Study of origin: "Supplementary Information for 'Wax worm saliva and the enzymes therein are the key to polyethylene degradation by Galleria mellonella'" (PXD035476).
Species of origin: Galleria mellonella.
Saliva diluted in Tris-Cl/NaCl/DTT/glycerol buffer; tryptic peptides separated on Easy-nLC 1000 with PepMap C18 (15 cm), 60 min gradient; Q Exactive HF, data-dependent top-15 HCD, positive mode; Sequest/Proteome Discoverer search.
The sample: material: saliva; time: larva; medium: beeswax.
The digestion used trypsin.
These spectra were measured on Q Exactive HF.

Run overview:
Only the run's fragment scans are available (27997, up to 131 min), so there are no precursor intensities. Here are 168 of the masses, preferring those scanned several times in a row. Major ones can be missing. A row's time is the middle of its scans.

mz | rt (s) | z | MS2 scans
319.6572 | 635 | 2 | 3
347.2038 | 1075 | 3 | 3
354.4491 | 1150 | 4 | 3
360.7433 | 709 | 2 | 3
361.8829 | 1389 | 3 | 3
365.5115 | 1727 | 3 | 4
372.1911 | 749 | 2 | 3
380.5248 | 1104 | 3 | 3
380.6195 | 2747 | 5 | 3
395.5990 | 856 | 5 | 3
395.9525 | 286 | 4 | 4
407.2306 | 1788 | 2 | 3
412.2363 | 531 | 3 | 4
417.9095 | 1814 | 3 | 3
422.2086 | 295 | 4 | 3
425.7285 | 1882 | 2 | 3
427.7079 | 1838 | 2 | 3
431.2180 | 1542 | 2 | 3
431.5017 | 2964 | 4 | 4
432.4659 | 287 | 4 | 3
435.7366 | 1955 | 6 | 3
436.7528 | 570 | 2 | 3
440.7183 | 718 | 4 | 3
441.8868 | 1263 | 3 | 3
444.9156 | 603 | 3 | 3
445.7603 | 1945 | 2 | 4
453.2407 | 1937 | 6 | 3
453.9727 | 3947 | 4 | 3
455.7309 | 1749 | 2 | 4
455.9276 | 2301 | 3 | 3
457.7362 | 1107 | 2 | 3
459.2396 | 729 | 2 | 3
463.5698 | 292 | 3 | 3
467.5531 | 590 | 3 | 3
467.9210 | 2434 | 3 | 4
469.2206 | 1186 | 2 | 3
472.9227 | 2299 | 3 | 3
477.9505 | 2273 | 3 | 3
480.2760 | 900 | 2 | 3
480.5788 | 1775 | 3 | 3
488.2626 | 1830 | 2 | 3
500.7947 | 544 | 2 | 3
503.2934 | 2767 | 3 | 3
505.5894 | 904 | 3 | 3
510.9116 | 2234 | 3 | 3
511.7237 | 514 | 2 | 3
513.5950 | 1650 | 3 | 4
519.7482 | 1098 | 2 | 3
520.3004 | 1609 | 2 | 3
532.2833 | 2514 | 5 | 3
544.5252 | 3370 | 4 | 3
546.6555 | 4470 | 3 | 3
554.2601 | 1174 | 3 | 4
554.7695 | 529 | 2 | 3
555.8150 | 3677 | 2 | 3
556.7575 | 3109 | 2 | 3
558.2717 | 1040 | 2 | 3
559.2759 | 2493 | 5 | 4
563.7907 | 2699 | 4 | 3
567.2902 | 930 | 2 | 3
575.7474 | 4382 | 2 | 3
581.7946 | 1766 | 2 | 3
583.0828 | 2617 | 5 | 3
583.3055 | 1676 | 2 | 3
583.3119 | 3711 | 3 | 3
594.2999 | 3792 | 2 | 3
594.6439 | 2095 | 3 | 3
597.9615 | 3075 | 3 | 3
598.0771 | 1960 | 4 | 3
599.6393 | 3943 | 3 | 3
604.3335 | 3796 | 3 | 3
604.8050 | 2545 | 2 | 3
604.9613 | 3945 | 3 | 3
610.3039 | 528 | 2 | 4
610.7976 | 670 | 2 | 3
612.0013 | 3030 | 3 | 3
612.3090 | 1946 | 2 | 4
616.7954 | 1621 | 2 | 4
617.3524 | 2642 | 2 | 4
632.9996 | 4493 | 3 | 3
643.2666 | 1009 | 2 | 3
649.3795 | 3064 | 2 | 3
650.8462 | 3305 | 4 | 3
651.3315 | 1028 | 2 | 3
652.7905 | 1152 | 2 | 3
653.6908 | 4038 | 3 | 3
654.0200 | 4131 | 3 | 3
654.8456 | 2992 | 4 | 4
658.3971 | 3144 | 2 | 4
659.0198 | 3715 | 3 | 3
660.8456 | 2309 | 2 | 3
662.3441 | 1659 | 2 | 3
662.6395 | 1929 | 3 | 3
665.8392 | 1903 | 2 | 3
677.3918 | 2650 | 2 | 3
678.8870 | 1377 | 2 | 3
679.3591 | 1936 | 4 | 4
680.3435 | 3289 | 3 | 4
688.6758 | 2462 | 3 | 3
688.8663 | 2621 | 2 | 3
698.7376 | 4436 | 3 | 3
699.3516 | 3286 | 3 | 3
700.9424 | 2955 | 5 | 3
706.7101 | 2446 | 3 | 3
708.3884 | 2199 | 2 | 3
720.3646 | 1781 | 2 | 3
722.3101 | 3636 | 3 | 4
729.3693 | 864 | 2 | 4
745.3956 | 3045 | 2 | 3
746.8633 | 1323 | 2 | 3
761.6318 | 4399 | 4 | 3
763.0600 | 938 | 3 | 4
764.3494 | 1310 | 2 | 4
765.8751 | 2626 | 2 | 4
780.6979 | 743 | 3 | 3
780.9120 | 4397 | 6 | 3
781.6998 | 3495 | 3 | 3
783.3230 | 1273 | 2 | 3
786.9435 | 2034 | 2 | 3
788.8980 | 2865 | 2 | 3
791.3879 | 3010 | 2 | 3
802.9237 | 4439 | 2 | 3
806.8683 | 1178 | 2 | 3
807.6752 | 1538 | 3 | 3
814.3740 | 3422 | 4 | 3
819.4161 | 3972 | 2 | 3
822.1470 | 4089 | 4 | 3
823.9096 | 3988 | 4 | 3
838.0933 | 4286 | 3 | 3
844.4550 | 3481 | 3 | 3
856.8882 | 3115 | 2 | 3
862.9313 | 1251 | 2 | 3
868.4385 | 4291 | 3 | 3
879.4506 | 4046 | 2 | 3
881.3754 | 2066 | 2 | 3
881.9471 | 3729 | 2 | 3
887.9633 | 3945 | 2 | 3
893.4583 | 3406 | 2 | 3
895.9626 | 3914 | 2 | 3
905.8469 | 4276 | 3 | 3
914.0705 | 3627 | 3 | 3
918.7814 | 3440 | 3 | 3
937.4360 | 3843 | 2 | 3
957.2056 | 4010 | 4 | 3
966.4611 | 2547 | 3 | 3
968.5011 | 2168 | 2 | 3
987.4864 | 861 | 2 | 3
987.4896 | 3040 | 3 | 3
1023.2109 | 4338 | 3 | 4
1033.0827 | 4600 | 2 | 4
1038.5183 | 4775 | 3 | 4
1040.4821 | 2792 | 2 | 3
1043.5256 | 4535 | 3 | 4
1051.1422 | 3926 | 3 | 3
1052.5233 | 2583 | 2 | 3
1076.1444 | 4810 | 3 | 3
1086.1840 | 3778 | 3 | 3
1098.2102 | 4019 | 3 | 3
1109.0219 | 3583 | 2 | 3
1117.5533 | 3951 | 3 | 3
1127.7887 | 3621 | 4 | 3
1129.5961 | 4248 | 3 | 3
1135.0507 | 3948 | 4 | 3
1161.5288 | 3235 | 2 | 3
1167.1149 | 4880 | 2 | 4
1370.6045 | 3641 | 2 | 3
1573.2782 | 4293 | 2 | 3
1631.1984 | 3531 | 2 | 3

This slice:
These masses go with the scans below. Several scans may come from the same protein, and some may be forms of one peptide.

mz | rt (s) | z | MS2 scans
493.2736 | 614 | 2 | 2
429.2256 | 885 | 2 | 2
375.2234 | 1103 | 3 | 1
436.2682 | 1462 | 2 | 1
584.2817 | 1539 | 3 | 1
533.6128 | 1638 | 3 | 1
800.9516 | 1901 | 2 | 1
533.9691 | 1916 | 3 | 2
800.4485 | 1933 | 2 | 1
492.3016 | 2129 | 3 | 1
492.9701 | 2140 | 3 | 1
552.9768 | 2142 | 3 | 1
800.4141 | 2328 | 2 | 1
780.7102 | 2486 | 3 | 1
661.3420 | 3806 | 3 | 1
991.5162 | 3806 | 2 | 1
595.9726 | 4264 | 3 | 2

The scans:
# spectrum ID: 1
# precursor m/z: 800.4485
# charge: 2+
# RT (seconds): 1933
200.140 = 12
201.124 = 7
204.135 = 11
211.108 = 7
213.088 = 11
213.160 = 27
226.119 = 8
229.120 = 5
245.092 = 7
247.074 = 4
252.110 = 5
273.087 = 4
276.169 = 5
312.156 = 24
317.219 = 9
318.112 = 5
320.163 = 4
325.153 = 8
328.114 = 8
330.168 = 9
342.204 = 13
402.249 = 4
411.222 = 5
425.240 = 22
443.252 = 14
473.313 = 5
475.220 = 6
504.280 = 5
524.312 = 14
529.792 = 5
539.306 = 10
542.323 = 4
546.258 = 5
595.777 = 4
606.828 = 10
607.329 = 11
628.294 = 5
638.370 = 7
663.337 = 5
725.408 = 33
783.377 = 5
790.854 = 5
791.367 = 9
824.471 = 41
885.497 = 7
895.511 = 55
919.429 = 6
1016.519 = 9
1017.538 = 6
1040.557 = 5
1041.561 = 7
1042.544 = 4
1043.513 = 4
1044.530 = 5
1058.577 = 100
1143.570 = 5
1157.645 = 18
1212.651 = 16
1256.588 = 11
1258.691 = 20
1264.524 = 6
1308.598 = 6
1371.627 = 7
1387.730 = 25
Best candidate: IVETVYAVSVHNIR, probability 99%
Peaks accounted for: 402.25 -> y3, 539.31 -> y4, 638.37 -> y5, 725.41 -> y6, 824.47 -> y7, 895.51 -> y8, 1058.58 -> y9, 529.79 -> y9(2+), 1157.65 -> y10, 1258.69 -> y11, 1387.73 -> y12, 213.16 -> b2, 342.20 -> b3, 443.25 -> b4, 542.32 -> b5, 1040.56 -> y9-H2O, 1041.56 -> y9-NH3, 425.24 -> b4-H2O, 524.31 -> b5-H2O, 201.12 -> internal-TV, 211.11 -> internal-VE-H2O, 229.12 -> internal-VE, 252.11 -> internal-HN, 312.16 -> internal-VET-H2O, 330.17 -> internal-VET

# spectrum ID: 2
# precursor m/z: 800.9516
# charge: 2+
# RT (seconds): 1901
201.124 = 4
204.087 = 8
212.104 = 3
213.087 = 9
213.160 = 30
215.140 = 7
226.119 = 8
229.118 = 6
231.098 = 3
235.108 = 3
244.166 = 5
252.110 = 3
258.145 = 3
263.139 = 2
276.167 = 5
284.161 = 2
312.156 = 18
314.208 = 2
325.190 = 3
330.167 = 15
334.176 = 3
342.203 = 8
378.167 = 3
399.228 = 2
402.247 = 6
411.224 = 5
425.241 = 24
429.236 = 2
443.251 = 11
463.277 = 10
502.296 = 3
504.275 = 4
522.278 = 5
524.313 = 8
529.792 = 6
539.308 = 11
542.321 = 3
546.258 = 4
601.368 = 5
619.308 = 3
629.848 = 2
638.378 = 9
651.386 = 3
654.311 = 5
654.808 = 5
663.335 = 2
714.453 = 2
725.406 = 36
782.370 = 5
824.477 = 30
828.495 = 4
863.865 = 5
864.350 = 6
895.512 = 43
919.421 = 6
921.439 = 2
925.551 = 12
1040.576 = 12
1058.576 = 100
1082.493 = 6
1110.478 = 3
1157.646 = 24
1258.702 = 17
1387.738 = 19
Best candidate: IVETVYAVSVHNIR as its M+1 isotope, probability 99%
Peaks accounted for: 402.25 -> y3, 539.31 -> y4, 638.38 -> y5, 725.41 -> y6, 824.48 -> y7, 895.51 -> y8, 1058.58 -> y9, 529.79 -> y9(2+), 1157.65 -> y10, 1258.70 -> y11, 629.85 -> y11(2+), 1387.74 -> y12, 213.16 -> b2, 342.20 -> b3, 443.25 -> b4, 542.32 -> b5, 522.28 -> y4-NH3, 1040.58 -> y9-H2O, 425.24 -> b4-H2O, 524.31 -> b5-H2O, 314.21 -> a3, 201.12 -> internal-TV, 213.09 -> internal-ET-H2O, 229.12 -> internal-VE, 231.10 -> internal-ET, 235.11 -> internal-YA, 252.11 -> internal-HN, 258.15 -> internal-AVS, 263.14 -> internal-VY, 312.16 -> internal-VET-H2O, 330.17 -> internal-VET, 334.18 -> internal-VYA, 429.24 -> internal-VETV

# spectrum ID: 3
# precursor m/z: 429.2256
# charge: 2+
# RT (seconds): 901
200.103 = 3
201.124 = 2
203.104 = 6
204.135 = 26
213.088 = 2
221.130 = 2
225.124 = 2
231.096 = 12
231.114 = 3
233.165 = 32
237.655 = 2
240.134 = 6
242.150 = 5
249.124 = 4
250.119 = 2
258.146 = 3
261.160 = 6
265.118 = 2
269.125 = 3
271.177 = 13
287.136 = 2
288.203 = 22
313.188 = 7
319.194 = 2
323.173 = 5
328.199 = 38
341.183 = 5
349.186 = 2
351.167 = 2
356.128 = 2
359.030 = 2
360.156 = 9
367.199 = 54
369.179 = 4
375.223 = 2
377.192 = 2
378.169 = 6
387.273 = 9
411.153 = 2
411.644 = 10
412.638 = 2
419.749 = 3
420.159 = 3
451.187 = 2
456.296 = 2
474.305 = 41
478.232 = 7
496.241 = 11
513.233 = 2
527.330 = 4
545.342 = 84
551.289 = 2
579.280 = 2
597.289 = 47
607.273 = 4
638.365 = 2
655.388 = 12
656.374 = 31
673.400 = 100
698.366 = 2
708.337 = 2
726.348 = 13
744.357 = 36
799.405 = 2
Best candidate: IFTEYGK, probability 99%
Peaks accounted for: 204.14 -> y2, 367.20 -> y3, 496.24 -> y4, 597.29 -> y5, 744.36 -> y6, 261.16 -> b2, 349.19 -> y3-H2O, 478.23 -> y4-H2O, 579.28 -> y5-H2O, 726.35 -> y6-H2O, 233.17 -> a2, 360.16 -> internal-FTE-H2O, 378.17 -> internal-FTE, 451.19 -> internal-TEYG
Probably mixed in: ALQASVLR (2+, m/z 429.27): 288.20 -> y2, 313.19 -> b3, 387.27 -> y3, 474.31 -> y4, 545.34 -> y5, 673.40 -> y6

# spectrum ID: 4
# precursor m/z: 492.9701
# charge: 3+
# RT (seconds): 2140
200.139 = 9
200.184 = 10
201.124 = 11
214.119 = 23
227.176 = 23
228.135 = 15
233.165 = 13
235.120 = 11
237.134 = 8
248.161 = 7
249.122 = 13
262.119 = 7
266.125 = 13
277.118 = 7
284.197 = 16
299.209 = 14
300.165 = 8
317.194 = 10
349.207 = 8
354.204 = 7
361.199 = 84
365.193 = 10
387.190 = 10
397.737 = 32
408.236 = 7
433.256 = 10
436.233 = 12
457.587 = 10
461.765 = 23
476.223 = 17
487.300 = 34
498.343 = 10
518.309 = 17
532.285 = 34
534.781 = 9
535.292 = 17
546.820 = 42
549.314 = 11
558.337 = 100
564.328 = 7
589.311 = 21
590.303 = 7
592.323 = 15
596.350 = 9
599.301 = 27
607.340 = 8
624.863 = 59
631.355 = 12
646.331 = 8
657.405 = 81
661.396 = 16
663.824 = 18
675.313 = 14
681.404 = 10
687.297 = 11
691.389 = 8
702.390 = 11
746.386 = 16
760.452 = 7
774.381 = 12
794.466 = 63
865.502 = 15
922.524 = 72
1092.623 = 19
Best candidate: IIGVGLGAHVAGIAAR as its M+2 isotope, probability 99%
Peaks accounted for: 317.19 -> y3, 487.30 -> y5, 558.34 -> y6, 657.41 -> y7, 794.47 -> y8, 397.74 -> y8(2+), 865.50 -> y9, 433.26 -> y9(2+), 922.52 -> y10, 461.77 -> y10(2+), 518.31 -> y11(2+), 1092.62 -> y12, 546.82 -> y12(2+), 596.35 -> y13(2+), 624.86 -> y14(2+), 681.40 -> y15(2+), 227.18 -> b2, 284.20 -> b3, 300.17 -> y3-NH3, 214.12 -> internal-GVG, 228.14 -> internal-GLG, 237.13 -> internal-HV, 266.13 -> internal-GAH, 365.19 -> internal-GAHV

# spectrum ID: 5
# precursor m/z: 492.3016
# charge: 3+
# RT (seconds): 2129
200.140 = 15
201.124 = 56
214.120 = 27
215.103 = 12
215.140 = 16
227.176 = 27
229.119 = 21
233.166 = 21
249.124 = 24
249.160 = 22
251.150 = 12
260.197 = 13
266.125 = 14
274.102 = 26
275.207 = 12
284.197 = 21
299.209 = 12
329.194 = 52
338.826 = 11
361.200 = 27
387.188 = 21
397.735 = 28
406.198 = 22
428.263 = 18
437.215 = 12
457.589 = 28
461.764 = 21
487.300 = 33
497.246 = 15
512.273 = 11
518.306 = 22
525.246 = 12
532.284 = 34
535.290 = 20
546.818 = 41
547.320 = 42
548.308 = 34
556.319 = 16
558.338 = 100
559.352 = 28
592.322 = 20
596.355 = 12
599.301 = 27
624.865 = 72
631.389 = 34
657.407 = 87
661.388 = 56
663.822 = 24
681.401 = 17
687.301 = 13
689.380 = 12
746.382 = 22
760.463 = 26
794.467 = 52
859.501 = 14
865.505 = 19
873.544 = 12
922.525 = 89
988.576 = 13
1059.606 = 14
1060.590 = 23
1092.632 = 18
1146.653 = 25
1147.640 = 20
Best candidate: IIGVGLGAHVAGIAAR, probability 99%
Peaks accounted for: 487.30 -> y5, 558.34 -> y6, 657.41 -> y7, 794.47 -> y8, 397.74 -> y8(2+), 865.51 -> y9, 922.53 -> y10, 461.76 -> y10(2+), 518.31 -> y11(2+), 1092.63 -> y12, 546.82 -> y12(2+), 596.36 -> y13(2+), 624.87 -> y14(2+), 681.40 -> y15(2+), 227.18 -> b2, 284.20 -> b3, 214.12 -> internal-GVG, 266.13 -> internal-GAH, 547.32 -> y12(2+) isotope

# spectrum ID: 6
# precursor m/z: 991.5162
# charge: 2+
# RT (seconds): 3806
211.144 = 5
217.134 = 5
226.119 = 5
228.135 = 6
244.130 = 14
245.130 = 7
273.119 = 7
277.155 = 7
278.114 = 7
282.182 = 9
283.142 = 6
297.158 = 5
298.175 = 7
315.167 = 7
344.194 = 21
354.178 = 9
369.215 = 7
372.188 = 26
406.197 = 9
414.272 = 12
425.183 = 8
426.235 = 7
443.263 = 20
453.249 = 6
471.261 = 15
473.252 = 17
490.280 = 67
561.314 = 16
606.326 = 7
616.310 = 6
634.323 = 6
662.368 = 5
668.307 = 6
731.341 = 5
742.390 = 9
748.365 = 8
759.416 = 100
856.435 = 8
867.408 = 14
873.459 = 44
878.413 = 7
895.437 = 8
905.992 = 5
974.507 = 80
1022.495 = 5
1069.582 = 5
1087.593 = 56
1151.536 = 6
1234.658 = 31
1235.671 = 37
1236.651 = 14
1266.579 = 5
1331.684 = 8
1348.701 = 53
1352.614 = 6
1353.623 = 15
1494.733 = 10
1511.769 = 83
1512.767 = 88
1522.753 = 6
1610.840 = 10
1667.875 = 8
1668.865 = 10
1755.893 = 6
Best candidate: AGVSGVYNFLTNPTAPFAR, probability 99%
Peaks accounted for: 490.28 -> y4, 561.31 -> y5, 662.37 -> y6, 759.42 -> y7, 873.46 -> y8, 974.51 -> y9, 1087.59 -> y10, 1234.66 -> y11, 1348.70 -> y12, 1511.77 -> y13, 1610.84 -> y14, 1667.88 -> y15, 228.14 -> b3, 315.17 -> b4, 372.19 -> b5, 471.26 -> b6, 634.32 -> b7, 748.37 -> b8, 895.44 -> b9, 473.25 -> y4-NH3, 742.39 -> y7-NH3, 856.44 -> y8-NH3, 1069.58 -> y10-H2O, 1331.68 -> y12-NH3, 1494.73 -> y13-NH3, 297.16 -> b4-H2O, 354.18 -> b5-H2O, 453.25 -> b6-H2O, 616.31 -> b7-H2O, 731.34 -> b8-NH3, 878.41 -> b9-NH3, 344.19 -> a5, 443.26 -> a6, 606.33 -> a7, 217.13 -> internal-PF-CO, 226.12 -> internal-GVS-H2O, 244.13 -> internal-GVS, 245.13 -> internal-PF, 278.11 -> internal-YN, 425.18 -> internal-YNF, 426.24 -> internal-LTNP, 1235.67 -> y11 isotope, 1512.77 -> y13 isotope, 1668.87 -> y15 isotope

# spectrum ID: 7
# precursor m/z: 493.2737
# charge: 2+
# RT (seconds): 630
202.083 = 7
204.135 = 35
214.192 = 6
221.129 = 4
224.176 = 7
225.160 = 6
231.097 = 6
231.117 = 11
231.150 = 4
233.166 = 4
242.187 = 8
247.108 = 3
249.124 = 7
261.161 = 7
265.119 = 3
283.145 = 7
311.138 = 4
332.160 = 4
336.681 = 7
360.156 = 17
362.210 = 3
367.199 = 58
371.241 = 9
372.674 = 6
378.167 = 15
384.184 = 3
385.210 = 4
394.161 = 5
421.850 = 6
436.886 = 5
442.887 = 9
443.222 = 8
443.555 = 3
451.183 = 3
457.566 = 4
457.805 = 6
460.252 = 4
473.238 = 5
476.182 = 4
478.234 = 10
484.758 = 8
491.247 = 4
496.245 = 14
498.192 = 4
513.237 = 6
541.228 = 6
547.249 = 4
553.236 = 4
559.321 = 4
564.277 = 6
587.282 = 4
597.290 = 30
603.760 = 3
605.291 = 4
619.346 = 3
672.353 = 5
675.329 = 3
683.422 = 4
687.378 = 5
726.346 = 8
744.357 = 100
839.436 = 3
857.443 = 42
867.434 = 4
Against scan 3, this peptide measures about 128.10 Da heavier. Recurring here: that scan's y2, y3, y4, y5 and y6.
Best candidate: KIFTEYGK, probability 99%
Peaks accounted for: 204.14 -> y2, 367.20 -> y3, 496.25 -> y4, 597.29 -> y5, 744.36 -> y6, 857.44 -> y7, 242.19 -> b2, 619.35 -> b5, 839.44 -> b7, 478.23 -> y4-H2O, 726.35 -> y6-H2O, 224.18 -> b2-H2O, 225.16 -> b2-NH3, 371.24 -> b3-H2O, 214.19 -> a2, 484.76 -> p-NH3(2+), 221.13 -> internal-FT-CO, 231.10 -> internal-TE, 233.17 -> internal-IF-CO, 249.12 -> internal-FT, 261.16 -> internal-IF, 360.16 -> internal-FTE-H2O, 362.21 -> internal-IFT, 378.17 -> internal-FTE, 394.16 -> internal-TEY, 451.18 -> internal-TEYG, 541.23 -> internal-FTEY

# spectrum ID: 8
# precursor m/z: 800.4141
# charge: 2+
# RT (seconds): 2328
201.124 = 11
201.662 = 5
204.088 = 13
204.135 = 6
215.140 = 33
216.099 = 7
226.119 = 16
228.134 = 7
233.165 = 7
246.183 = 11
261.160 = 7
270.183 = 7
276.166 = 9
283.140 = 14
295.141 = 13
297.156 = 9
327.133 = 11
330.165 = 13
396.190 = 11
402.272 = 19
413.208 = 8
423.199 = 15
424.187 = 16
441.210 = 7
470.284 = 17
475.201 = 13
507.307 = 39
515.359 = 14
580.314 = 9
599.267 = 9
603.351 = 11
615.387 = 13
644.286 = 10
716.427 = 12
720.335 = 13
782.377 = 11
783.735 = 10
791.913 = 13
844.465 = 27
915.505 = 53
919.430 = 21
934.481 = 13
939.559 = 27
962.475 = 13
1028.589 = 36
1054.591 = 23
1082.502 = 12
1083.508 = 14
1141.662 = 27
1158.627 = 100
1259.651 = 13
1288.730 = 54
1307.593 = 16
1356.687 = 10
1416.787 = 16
Best candidate: GPANTPDSAC(cam)LLGVVK as its M+1 isotope, probability 85%
Peaks accounted for: 246.18 -> y2, 402.27 -> y4, 515.36 -> y5, 1158.63 -> y11, 1259.65 -> y12, 226.12 -> b3, 441.21 -> b5, 1356.69 -> y13-NH3, 423.20 -> b5-H2O, 424.19 -> b5-NH3, 270.18 -> internal-LGV, 283.14 -> internal-PAN

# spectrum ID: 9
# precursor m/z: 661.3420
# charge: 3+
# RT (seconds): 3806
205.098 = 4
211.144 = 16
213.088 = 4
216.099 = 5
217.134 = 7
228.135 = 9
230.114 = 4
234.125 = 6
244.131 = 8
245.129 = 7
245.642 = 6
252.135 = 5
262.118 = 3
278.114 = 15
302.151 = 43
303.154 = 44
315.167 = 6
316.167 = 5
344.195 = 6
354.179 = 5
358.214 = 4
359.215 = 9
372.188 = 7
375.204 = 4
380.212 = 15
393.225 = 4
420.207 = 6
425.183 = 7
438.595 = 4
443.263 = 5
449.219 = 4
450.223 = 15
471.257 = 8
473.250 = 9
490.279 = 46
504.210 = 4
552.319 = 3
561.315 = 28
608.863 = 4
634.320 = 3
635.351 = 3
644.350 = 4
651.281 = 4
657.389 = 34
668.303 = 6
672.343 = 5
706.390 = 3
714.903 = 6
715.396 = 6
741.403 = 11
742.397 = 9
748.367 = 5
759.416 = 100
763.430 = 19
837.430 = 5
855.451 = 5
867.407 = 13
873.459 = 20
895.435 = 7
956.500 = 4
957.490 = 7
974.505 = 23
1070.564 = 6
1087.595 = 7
The same neutral mass as scan 6, in a different charge state and at about the same time. The peaks in common include scan 6's b8, b9, y4, y5, y7, y8, y9 and y10.
Best candidate: AGVSGVYNFLTNPTAPFAR, probability 99%
Peaks accounted for: 393.23 -> y3, 490.28 -> y4, 245.64 -> y4(2+), 561.32 -> y5, 759.42 -> y7, 380.21 -> y7(2+), 873.46 -> y8, 974.51 -> y9, 1087.60 -> y10, 228.14 -> b3, 315.17 -> b4, 372.19 -> b5, 471.26 -> b6, 634.32 -> b7, 748.37 -> b8, 895.44 -> b9, 473.25 -> y4-NH3, 644.35 -> y6-H2O, 741.40 -> y7-H2O, 742.40 -> y7-NH3, 855.45 -> y8-H2O, 956.50 -> y9-H2O, 1070.56 -> y10-NH3, 354.18 -> b5-H2O, 344.20 -> a5, 443.26 -> a6, 216.10 -> internal-TN, 217.13 -> internal-PF-CO, 234.13 -> internal-NF-CO, 244.13 -> internal-GVS, 245.13 -> internal-PF, 262.12 -> internal-NF, 278.11 -> internal-YN, 316.17 -> internal-APF, 375.20 -> internal-NFL, 425.18 -> internal-YNF

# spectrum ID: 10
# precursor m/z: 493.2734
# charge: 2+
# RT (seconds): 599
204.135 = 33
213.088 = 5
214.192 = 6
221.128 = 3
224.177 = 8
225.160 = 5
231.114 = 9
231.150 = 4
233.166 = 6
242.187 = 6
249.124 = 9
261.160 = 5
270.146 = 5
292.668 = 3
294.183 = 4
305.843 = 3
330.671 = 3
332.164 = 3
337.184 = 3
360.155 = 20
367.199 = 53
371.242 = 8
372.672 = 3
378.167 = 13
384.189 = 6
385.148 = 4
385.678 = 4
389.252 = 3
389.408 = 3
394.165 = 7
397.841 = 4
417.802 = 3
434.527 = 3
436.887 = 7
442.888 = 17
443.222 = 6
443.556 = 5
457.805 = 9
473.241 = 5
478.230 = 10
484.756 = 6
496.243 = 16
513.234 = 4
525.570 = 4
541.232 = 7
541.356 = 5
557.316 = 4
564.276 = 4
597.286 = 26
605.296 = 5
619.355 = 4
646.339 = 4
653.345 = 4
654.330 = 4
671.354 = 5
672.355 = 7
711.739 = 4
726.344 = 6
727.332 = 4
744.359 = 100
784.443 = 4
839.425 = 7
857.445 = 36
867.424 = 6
The same precursor as scan 7. The peaks in common include that scan's b5, b7, y2, y3, y4, y5, y6 and y7.
Best candidate: KIFTEYGK, probability 99%
Peaks accounted for: 204.14 -> y2, 367.20 -> y3, 496.24 -> y4, 597.29 -> y5, 744.36 -> y6, 857.45 -> y7, 242.19 -> b2, 389.25 -> b3, 619.36 -> b5, 839.43 -> b7, 478.23 -> y4-H2O, 726.34 -> y6-H2O, 727.33 -> y6-NH3, 224.18 -> b2-H2O, 225.16 -> b2-NH3, 371.24 -> b3-H2O, 214.19 -> a2, 484.76 -> p-NH3(2+), 221.13 -> internal-FT-CO, 231.11 -> internal-FT-H2O, 233.17 -> internal-IF-CO, 249.12 -> internal-FT, 261.16 -> internal-IF, 360.16 -> internal-FTE-H2O, 378.17 -> internal-FTE, 394.17 -> internal-TEY, 541.23 -> internal-FTEY

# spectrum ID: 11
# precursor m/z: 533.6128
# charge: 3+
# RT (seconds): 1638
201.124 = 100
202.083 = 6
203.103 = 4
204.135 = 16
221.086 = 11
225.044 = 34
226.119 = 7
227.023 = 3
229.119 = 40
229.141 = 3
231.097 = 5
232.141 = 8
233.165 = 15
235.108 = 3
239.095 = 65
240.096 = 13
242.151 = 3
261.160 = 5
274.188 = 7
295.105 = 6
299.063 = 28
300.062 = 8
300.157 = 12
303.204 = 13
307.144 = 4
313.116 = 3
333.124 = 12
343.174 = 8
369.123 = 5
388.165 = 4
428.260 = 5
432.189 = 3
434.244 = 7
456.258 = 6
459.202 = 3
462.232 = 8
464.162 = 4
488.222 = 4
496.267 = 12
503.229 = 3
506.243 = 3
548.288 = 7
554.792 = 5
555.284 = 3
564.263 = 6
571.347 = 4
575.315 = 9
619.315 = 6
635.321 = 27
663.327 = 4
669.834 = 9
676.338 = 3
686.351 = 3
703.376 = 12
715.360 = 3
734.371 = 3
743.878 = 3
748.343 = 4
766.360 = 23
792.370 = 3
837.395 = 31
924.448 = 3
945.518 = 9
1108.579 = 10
Relative to scan 3, this peptide measures about 741.38 Da heavier. The peaks in common include scan 3's b2. Shifted by that mass: that scan's y2 to 945.52 (y8 here), y3 to 1108.58 (y9 here).
Best candidate: IFTEYGK(cam)QLTEGR, probability 75%
Peaks accounted for: 232.14 -> y2, 462.23 -> y4, 575.32 -> y5, 703.38 -> y6, 945.52 -> y8, 1108.58 -> y9, 554.79 -> y9(2+), 619.32 -> y10(2+), 669.83 -> y11(2+), 261.16 -> b2, 343.17 -> y3-H2O, 686.35 -> y6-NH3, 734.37 -> y12-H2O(2+), 233.17 -> a2

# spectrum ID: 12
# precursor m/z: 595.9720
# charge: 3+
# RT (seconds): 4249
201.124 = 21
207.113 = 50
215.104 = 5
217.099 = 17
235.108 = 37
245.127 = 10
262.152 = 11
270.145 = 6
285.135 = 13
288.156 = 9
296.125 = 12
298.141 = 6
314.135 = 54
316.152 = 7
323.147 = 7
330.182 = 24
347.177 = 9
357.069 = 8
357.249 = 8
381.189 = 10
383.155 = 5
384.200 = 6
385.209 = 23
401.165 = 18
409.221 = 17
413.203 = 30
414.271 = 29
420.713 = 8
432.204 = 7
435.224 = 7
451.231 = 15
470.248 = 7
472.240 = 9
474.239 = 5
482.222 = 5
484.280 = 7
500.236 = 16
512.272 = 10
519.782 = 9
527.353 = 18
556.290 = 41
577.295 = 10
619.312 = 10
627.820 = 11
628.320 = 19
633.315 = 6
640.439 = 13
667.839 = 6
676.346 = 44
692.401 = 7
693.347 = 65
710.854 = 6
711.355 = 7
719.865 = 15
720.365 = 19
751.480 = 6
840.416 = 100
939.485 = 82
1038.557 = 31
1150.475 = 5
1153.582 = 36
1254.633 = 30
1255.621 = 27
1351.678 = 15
Best candidate: FSLSPTDVVFHFFSR, probability 99%
Peaks accounted for: 262.15 -> y2, 409.22 -> y3, 556.29 -> y4, 693.35 -> y5, 347.18 -> y5(2+), 840.42 -> y6, 420.71 -> y6(2+), 939.49 -> y7, 470.25 -> y7(2+), 1038.56 -> y8, 519.78 -> y8(2+), 1153.58 -> y9, 577.30 -> y9(2+), 1254.63 -> y10, 627.82 -> y10(2+), 1351.68 -> y11, 676.35 -> y11(2+), 719.87 -> y12(2+), 235.11 -> b2, 435.22 -> b4, 245.13 -> y2-NH3, 619.31 -> y10-NH3(2+), 710.85 -> y12-H2O(2+), 711.36 -> y12-NH3(2+), 217.10 -> b2-H2O, 330.18 -> b3-H2O, 207.11 -> a2, 201.12 -> internal-SL, 215.10 -> internal-DV, 270.15 -> internal-SLS-H2O, 285.14 -> internal-FH, 288.16 -> internal-SLS, 296.13 -> internal-PTD-H2O, 298.14 -> internal-TDV-H2O, 314.14 -> internal-PTD, 316.15 -> internal-TDV, 385.21 -> internal-SLSP, 401.17 -> internal-SPTD, 413.20 -> internal-PTDV, 432.20 -> internal-FHF, 512.27 -> internal-PTDVV, 720.37 -> y12(2+) isotope

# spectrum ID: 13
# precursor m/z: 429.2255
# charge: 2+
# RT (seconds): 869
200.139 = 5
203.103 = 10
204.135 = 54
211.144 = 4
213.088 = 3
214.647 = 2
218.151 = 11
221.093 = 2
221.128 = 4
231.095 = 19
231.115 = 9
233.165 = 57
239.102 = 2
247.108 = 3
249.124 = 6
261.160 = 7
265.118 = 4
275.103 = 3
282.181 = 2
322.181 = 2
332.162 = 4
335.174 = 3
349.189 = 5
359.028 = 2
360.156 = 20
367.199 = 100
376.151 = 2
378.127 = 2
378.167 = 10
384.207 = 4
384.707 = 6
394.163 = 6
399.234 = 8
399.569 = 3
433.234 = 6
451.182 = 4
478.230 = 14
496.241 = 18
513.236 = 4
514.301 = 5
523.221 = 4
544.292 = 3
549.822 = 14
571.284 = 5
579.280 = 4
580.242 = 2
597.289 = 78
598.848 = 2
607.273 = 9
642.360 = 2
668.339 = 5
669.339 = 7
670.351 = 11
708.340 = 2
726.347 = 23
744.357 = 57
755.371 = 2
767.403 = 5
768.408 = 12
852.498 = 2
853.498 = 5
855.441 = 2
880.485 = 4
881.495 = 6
The same precursor as scan 3. Shared peaks include scan 3's b2, y2, y3, y4, y5 and y6.
Best candidate: IFTEYGK, probability 99%
Peaks accounted for: 204.14 -> y2, 367.20 -> y3, 496.24 -> y4, 597.29 -> y5, 744.36 -> y6, 261.16 -> b2, 349.19 -> y3-H2O, 478.23 -> y4-H2O, 579.28 -> y5-H2O, 726.35 -> y6-H2O, 233.17 -> a2, 221.09 -> internal-YG, 221.13 -> internal-FT-CO, 231.12 -> internal-FT-H2O, 249.12 -> internal-FT, 360.16 -> internal-FTE-H2O, 376.15 -> internal-TEY-H2O, 378.17 -> internal-FTE, 394.16 -> internal-TEY, 451.18 -> internal-TEYG

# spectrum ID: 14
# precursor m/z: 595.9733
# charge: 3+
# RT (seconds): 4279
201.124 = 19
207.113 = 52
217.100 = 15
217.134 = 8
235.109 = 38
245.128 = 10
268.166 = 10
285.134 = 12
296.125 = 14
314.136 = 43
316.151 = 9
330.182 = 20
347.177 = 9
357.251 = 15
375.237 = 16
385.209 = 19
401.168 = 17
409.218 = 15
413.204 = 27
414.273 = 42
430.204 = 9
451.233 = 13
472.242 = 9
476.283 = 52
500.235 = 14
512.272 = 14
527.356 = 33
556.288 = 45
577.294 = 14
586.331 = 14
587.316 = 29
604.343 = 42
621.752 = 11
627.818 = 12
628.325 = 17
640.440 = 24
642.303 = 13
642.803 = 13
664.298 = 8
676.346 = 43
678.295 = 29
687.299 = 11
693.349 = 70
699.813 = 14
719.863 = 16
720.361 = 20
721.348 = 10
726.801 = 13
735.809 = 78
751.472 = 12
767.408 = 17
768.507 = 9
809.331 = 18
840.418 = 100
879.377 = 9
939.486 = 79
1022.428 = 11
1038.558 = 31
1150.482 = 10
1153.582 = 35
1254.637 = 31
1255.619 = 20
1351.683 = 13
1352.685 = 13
Same precursor as scan 12. Recurring here: that scan's y8, y9, y9(2+), y10, y10(2+), y11, y11(2+) and y12(2+).
Best candidate: FSLSPTDVVFHFFSR, probability 99%
Peaks accounted for: 409.22 -> y3, 556.29 -> y4, 693.35 -> y5, 347.18 -> y5(2+), 840.42 -> y6, 939.49 -> y7, 1038.56 -> y8, 1153.58 -> y9, 577.29 -> y9(2+), 1254.64 -> y10, 627.82 -> y10(2+), 1351.68 -> y11, 676.35 -> y11(2+), 719.86 -> y12(2+), 235.11 -> b2, 245.13 -> y2-NH3, 217.10 -> b2-H2O, 330.18 -> b3-H2O, 207.11 -> a2, 201.12 -> internal-SL, 285.13 -> internal-FH, 296.13 -> internal-PTD-H2O, 314.14 -> internal-PTD, 316.15 -> internal-TDV, 385.21 -> internal-SLSP, 401.17 -> internal-SPTD, 413.20 -> internal-PTDV, 512.27 -> internal-PTDVV, 628.33 -> y10(2+) isotope, 720.36 -> y12(2+) isotope, 1352.69 -> y11 isotope

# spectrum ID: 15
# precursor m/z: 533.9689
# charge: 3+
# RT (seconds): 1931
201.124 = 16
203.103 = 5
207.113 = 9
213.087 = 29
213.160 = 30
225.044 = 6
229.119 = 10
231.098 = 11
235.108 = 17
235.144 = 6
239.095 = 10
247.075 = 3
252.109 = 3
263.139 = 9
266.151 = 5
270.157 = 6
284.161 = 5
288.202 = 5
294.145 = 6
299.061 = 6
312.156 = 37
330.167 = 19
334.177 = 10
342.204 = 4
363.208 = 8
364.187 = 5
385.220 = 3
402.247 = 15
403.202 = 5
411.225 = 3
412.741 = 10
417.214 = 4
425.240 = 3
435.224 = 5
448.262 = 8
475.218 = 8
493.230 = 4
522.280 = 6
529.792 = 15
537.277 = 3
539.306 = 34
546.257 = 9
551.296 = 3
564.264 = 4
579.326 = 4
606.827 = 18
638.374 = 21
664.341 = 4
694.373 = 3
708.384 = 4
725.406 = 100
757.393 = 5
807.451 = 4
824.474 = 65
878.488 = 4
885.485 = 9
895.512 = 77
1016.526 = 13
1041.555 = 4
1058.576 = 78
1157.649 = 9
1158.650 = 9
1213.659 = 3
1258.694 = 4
Same neutral mass as scan 1, at another charge and at about the same time. Shared peaks include that scan's y5, y6, y7, y8, y9, y9(2+), y10 and y11.
Best candidate: IVETVYAVSVHNIR, probability 99%
Peaks accounted for: 288.20 -> y2, 402.25 -> y3, 539.31 -> y4, 270.16 -> y4(2+), 638.37 -> y5, 725.41 -> y6, 363.21 -> y6(2+), 824.47 -> y7, 412.74 -> y7(2+), 895.51 -> y8, 448.26 -> y8(2+), 1058.58 -> y9, 529.79 -> y9(2+), 1157.65 -> y10, 579.33 -> y10(2+), 1258.69 -> y11, 694.37 -> y12(2+), 213.16 -> b2, 342.20 -> b3, 385.22 -> y3-NH3, 522.28 -> y4-NH3, 708.38 -> y6-NH3, 807.45 -> y7-NH3, 878.49 -> y8-NH3, 1041.56 -> y9-NH3, 425.24 -> b4-H2O, 201.12 -> internal-TV, 203.10 -> internal-ET-CO, 207.11 -> internal-YA-CO, 213.09 -> internal-ET-H2O, 229.12 -> internal-VE, 231.10 -> internal-ET, 235.11 -> internal-YA, 235.14 -> internal-VY-CO, 252.11 -> internal-HN, 263.14 -> internal-VY, 312.16 -> internal-VET-H2O, 330.17 -> internal-VET, 334.18 -> internal-VYA, 364.19 -> internal-TVY, 435.22 -> internal-TVYA, 493.23 -> internal-ETVY, 1158.65 -> y10 isotope

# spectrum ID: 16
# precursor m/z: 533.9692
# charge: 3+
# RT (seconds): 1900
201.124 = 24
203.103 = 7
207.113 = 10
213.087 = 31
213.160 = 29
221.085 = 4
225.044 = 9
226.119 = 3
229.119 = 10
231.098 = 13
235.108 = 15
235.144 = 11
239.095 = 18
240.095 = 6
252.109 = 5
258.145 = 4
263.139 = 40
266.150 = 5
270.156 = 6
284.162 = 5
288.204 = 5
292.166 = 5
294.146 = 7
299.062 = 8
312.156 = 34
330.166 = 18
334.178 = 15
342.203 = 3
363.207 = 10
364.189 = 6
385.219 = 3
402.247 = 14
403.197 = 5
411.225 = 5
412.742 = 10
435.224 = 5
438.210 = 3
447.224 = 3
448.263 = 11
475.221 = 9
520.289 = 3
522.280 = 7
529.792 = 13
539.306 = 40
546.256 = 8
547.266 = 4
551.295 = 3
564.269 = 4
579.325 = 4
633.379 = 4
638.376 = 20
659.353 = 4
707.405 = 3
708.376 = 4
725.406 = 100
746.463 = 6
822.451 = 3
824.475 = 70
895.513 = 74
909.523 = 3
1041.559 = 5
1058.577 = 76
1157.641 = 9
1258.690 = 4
The same precursor as scan 15. Shared peaks include that scan's y7(2+), y8, y8(2+), y9, y9(2+), y10, y10(2+) and y11.
Best candidate: IVETVYAVSVHNIR, probability 99%
Peaks accounted for: 288.20 -> y2, 402.25 -> y3, 539.31 -> y4, 270.16 -> y4(2+), 638.38 -> y5, 725.41 -> y6, 363.21 -> y6(2+), 824.48 -> y7, 412.74 -> y7(2+), 895.51 -> y8, 448.26 -> y8(2+), 1058.58 -> y9, 529.79 -> y9(2+), 1157.64 -> y10, 579.33 -> y10(2+), 1258.69 -> y11, 213.16 -> b2, 342.20 -> b3, 385.22 -> y3-NH3, 522.28 -> y4-NH3, 708.38 -> y6-NH3, 1041.56 -> y9-NH3, 201.12 -> internal-TV, 203.10 -> internal-ET-CO, 207.11 -> internal-YA-CO, 213.09 -> internal-ET-H2O, 229.12 -> internal-VE, 231.10 -> internal-ET, 235.11 -> internal-YA, 235.14 -> internal-VY-CO, 252.11 -> internal-HN, 258.15 -> internal-AVS, 263.14 -> internal-VY, 312.16 -> internal-VET-H2O, 330.17 -> internal-VET, 334.18 -> internal-VYA, 364.19 -> internal-TVY, 435.22 -> internal-TVYA, 438.21 -> internal-SVHN

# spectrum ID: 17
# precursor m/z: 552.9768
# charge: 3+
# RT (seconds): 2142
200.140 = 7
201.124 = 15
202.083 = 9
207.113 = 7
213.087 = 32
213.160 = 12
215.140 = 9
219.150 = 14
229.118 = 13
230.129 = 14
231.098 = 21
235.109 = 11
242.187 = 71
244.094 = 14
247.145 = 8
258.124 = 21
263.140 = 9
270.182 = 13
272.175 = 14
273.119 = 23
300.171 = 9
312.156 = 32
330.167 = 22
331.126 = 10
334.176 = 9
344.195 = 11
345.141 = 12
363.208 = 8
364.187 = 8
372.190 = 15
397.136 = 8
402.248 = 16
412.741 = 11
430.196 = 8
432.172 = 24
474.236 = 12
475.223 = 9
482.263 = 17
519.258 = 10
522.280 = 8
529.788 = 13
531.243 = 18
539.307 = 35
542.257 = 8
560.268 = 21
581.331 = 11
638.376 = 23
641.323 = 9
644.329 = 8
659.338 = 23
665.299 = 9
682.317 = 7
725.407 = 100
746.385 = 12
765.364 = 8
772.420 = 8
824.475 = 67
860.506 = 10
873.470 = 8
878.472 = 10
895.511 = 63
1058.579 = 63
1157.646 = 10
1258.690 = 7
Compared with scan 16, the neutral mass is about 57.02 Da heavier. Recurring here: scan 16's y6(2+), y7, y7(2+), y8, y9, y9(2+), y10 and y11.
Best candidate: IVE(cam)TVYAVSVHNIR, probability 55%; (cam)-IVETVYAVSVHNIR, probability 15%
Peaks accounted for (best match): 402.25 -> y3, 539.31 -> y4, 638.38 -> y5, 725.41 -> y6, 363.21 -> y6(2+), 824.48 -> y7, 412.74 -> y7(2+), 895.51 -> y8, 1058.58 -> y9, 529.79 -> y9(2+), 1157.65 -> y10, 1258.69 -> y11, 772.42 -> y13(2+), 213.16 -> b2, 522.28 -> y4-NH3, 482.26 -> b4-H2O, 581.33 -> b5-H2O, 201.12 -> internal-TV, 207.11 -> internal-YA-CO, 235.11 -> internal-YA, 263.14 -> internal-VY, 334.18 -> internal-VYA, 364.19 -> internal-TVY

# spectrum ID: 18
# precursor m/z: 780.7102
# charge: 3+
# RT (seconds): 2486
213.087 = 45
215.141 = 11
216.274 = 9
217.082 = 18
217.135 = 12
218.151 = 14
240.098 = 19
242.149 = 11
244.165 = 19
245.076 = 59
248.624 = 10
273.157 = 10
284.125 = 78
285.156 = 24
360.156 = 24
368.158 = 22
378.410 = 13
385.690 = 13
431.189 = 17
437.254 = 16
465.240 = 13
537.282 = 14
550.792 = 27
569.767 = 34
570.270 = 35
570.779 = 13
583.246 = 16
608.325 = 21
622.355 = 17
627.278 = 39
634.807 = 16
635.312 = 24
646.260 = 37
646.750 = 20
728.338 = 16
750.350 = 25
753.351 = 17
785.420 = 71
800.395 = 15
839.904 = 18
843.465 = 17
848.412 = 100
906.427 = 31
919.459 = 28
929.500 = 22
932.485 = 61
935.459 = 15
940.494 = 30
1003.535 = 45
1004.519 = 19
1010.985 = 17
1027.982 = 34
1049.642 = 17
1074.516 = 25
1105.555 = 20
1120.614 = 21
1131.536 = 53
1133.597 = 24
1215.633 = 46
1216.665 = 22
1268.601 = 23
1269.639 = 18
Best candidate: IGNPFDPTTQHGPQVDEVTMR as its M+1 isotope, probability 90%
Peaks accounted for: 635.31 -> y5, 750.35 -> y6, 1074.52 -> y9, 1131.54 -> y10, 1268.60 -> y11, 634.81 -> y11(2+), 848.41 -> y15(2+), 1027.98 -> y18(2+), 285.16 -> b3, 839.90 -> y15-NH3(2+), 627.28 -> b6-NH3, 360.16 -> internal-PFD

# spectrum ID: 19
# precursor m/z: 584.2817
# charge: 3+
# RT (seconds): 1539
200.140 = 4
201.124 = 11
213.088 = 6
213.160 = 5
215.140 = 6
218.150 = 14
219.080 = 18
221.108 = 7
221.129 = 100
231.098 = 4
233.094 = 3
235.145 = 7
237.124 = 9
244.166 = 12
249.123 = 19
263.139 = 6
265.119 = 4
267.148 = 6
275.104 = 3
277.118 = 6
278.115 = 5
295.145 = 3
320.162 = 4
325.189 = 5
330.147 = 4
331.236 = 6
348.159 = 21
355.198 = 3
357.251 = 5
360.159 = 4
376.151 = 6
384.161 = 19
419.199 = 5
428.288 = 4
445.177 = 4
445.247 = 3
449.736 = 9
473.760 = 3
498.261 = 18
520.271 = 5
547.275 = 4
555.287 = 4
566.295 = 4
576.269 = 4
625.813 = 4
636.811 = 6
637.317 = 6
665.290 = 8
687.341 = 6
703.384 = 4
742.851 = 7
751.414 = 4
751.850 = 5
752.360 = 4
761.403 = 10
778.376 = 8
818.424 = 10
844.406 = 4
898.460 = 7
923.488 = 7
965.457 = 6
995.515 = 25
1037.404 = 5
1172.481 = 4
Best candidate: TFETYNPHDESVIAK, probability 99%
Peaks accounted for: 218.15 -> y2, 331.24 -> y3, 761.40 -> y7, 898.46 -> y8, 449.74 -> y8(2+), 995.52 -> y9, 498.26 -> y9(2+), 555.29 -> y10(2+), 636.81 -> y11(2+), 687.34 -> y12(2+), 751.85 -> y13(2+), 249.12 -> b2, 200.14 -> y2-H2O, 201.12 -> y2-NH3, 742.85 -> y13-H2O(2+), 360.16 -> b3-H2O, 221.13 -> a2, 213.09 -> internal-ET-H2O, 213.16 -> internal-VI, 231.10 -> internal-ET, 237.12 -> internal-TY-CO, 265.12 -> internal-TY, 277.12 -> internal-FE, 278.12 -> internal-YN, 665.29 -> internal-PHDESV, 637.32 -> y11(2+) isotope

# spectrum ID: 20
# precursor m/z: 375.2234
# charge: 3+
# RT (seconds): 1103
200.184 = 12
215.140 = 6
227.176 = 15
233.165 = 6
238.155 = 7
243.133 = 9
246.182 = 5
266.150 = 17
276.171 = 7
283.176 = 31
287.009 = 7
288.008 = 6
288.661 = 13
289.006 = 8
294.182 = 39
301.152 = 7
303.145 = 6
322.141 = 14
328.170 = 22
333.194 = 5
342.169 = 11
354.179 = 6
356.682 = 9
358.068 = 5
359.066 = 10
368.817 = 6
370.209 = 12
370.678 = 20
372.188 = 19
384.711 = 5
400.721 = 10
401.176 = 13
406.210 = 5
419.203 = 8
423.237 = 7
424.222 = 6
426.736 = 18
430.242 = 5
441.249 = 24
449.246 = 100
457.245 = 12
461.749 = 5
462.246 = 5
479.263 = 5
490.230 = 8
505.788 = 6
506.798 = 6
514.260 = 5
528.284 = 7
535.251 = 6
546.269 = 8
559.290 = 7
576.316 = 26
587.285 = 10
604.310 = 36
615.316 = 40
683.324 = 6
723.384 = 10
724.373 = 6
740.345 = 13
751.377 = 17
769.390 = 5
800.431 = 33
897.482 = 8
Best candidate: ILPK(cam)SAYFK, probability 90%
Peaks accounted for: 294.18 -> y2, 457.25 -> y3, 528.28 -> y4, 615.32 -> y5, 800.43 -> y6, 400.72 -> y6(2+), 897.48 -> y7, 449.25 -> y7(2+), 505.79 -> y8(2+), 227.18 -> b2, 276.17 -> y2-H2O, 322.14 -> internal-SAY, 370.21 -> internal-PK(cam)S, 441.25 -> internal-PK(cam)SA, 604.31 -> internal-PK(cam)SAY, 751.38 -> internal-PK(cam)SAYF

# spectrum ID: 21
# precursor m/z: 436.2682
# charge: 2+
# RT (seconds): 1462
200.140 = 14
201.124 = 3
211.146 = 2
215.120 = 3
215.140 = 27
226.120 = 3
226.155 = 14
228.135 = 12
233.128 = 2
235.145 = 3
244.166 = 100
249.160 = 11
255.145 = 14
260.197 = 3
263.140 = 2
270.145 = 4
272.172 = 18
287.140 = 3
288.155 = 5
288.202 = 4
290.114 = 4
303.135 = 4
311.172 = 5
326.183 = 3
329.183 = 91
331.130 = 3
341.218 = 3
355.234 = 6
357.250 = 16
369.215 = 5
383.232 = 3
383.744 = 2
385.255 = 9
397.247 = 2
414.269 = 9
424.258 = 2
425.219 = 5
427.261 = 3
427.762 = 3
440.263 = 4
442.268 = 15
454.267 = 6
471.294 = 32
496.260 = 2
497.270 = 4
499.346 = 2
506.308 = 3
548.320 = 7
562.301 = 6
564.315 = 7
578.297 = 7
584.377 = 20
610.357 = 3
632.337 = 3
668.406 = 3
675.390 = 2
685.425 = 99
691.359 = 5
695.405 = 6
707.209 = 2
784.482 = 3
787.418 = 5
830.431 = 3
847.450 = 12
Best candidate: SVTINLPK, probability 99%
Peaks accounted for: 244.17 -> y2, 357.25 -> y3, 471.29 -> y4, 584.38 -> y5, 685.43 -> y6, 288.16 -> b3, 226.16 -> y2-H2O, 454.27 -> y4-NH3, 383.74 -> y7-H2O(2+), 270.15 -> b3-H2O, 383.23 -> b4-H2O, 497.27 -> b5-H2O, 610.36 -> b6-H2O, 427.26 -> p-H2O(2+), 200.14 -> internal-IN-CO, 201.12 -> internal-VT, 211.15 -> internal-LP, 215.14 -> internal-TI, 228.14 -> internal-IN, 311.17 -> internal-TIN-H2O, 329.18 -> internal-TIN, 341.22 -> internal-INL, 442.27 -> internal-TINL, 427.76 -> p-H2O(2+) isotope

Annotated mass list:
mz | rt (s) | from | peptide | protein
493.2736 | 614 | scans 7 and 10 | KIFTEYGK | Juvenile hormone binding protein (Q8ITP4)
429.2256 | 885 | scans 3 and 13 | IFTEYGK | Juvenile hormone binding protein (Q8ITP4)
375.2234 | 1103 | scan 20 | ILPK(cam)SAYFK | Juvenile hormone binding protein (Q8ITP4)
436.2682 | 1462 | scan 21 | SVTINLPK | Aldehyde dehydrogenase, mitochondrial-like (A0A6J1WKV6)
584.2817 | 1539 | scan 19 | TFETYNPHDESVIAK | Aldehyde dehydrogenase, mitochondrial-like (A0A6J1WKV6)
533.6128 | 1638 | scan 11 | IFTEYGK(cam)QLTEGR (uncertain) | Juvenile hormone binding protein (Q8ITP4), if the peptide is right
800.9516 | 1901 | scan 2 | IVETVYAVSVHNIR as its M+1 isotope | Juvenile hormone binding protein (Q8ITP4)
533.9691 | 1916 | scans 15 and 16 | IVETVYAVSVHNIR | Juvenile hormone binding protein (Q8ITP4)
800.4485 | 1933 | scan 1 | IVETVYAVSVHNIR | Juvenile hormone binding protein (Q8ITP4)
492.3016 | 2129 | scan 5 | IIGVGLGAHVAGIAAR | Pancreatic triacylglycerol lipase-like (A0A6J1WZM7)
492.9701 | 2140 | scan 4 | IIGVGLGAHVAGIAAR as its M+2 isotope | Pancreatic triacylglycerol lipase-like (A0A6J1WZM7)
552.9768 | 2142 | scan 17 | IVE(cam)TVYAVSVHNIR (uncertain) | Juvenile hormone binding protein (Q8ITP4), if the peptide is right
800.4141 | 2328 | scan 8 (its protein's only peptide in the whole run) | GPANTPDSAC(cam)LLGVVK as its M+1 isotope | ATP-dependent 6-phosphofructokinase (A0ABM3N3G9) (rests on one peptide)
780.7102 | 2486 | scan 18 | IGNPFDPTTQHGPQVDEVTMR as its M+1 isotope | Aldehyde dehydrogenase, mitochondrial-like (A0A6J1WKV6)
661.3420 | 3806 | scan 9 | AGVSGVYNFLTNPTAPFAR | Pancreatic triacylglycerol lipase-like (A0A6J1WZM7)
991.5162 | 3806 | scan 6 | AGVSGVYNFLTNPTAPFAR | Pancreatic triacylglycerol lipase-like (A0A6J1WZM7)
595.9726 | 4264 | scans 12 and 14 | FSLSPTDVVFHFFSR | Pancreatic triacylglycerol lipase-like (A0A6J1WZM7)

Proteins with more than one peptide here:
- Scans 1, 2, 3, 7, 10, 13, 15, 16 and 20: 4 peptides of Juvenile hormone binding protein (Q8ITP4). These scans cover residues 197-204, 217-230 and 235-243 of its 245 residues. Scans 11 and 17 may belong here too.
- Scans 4, 5, 6, 9, 12 and 14: 3 peptides of Pancreatic triacylglycerol lipase-like (LOC113518128, A0A6J1WZM7). These scans cover residues 20-34, 138-153 and 279-297 of its 298 residues.
- Scans 18, 19 and 21: 3 peptides of Aldehyde dehydrogenase, mitochondrial-like (LOC113515439, A0A6J1WKV6). These scans cover residues 24-38, 318-338 and 477-484 of its 486 residues.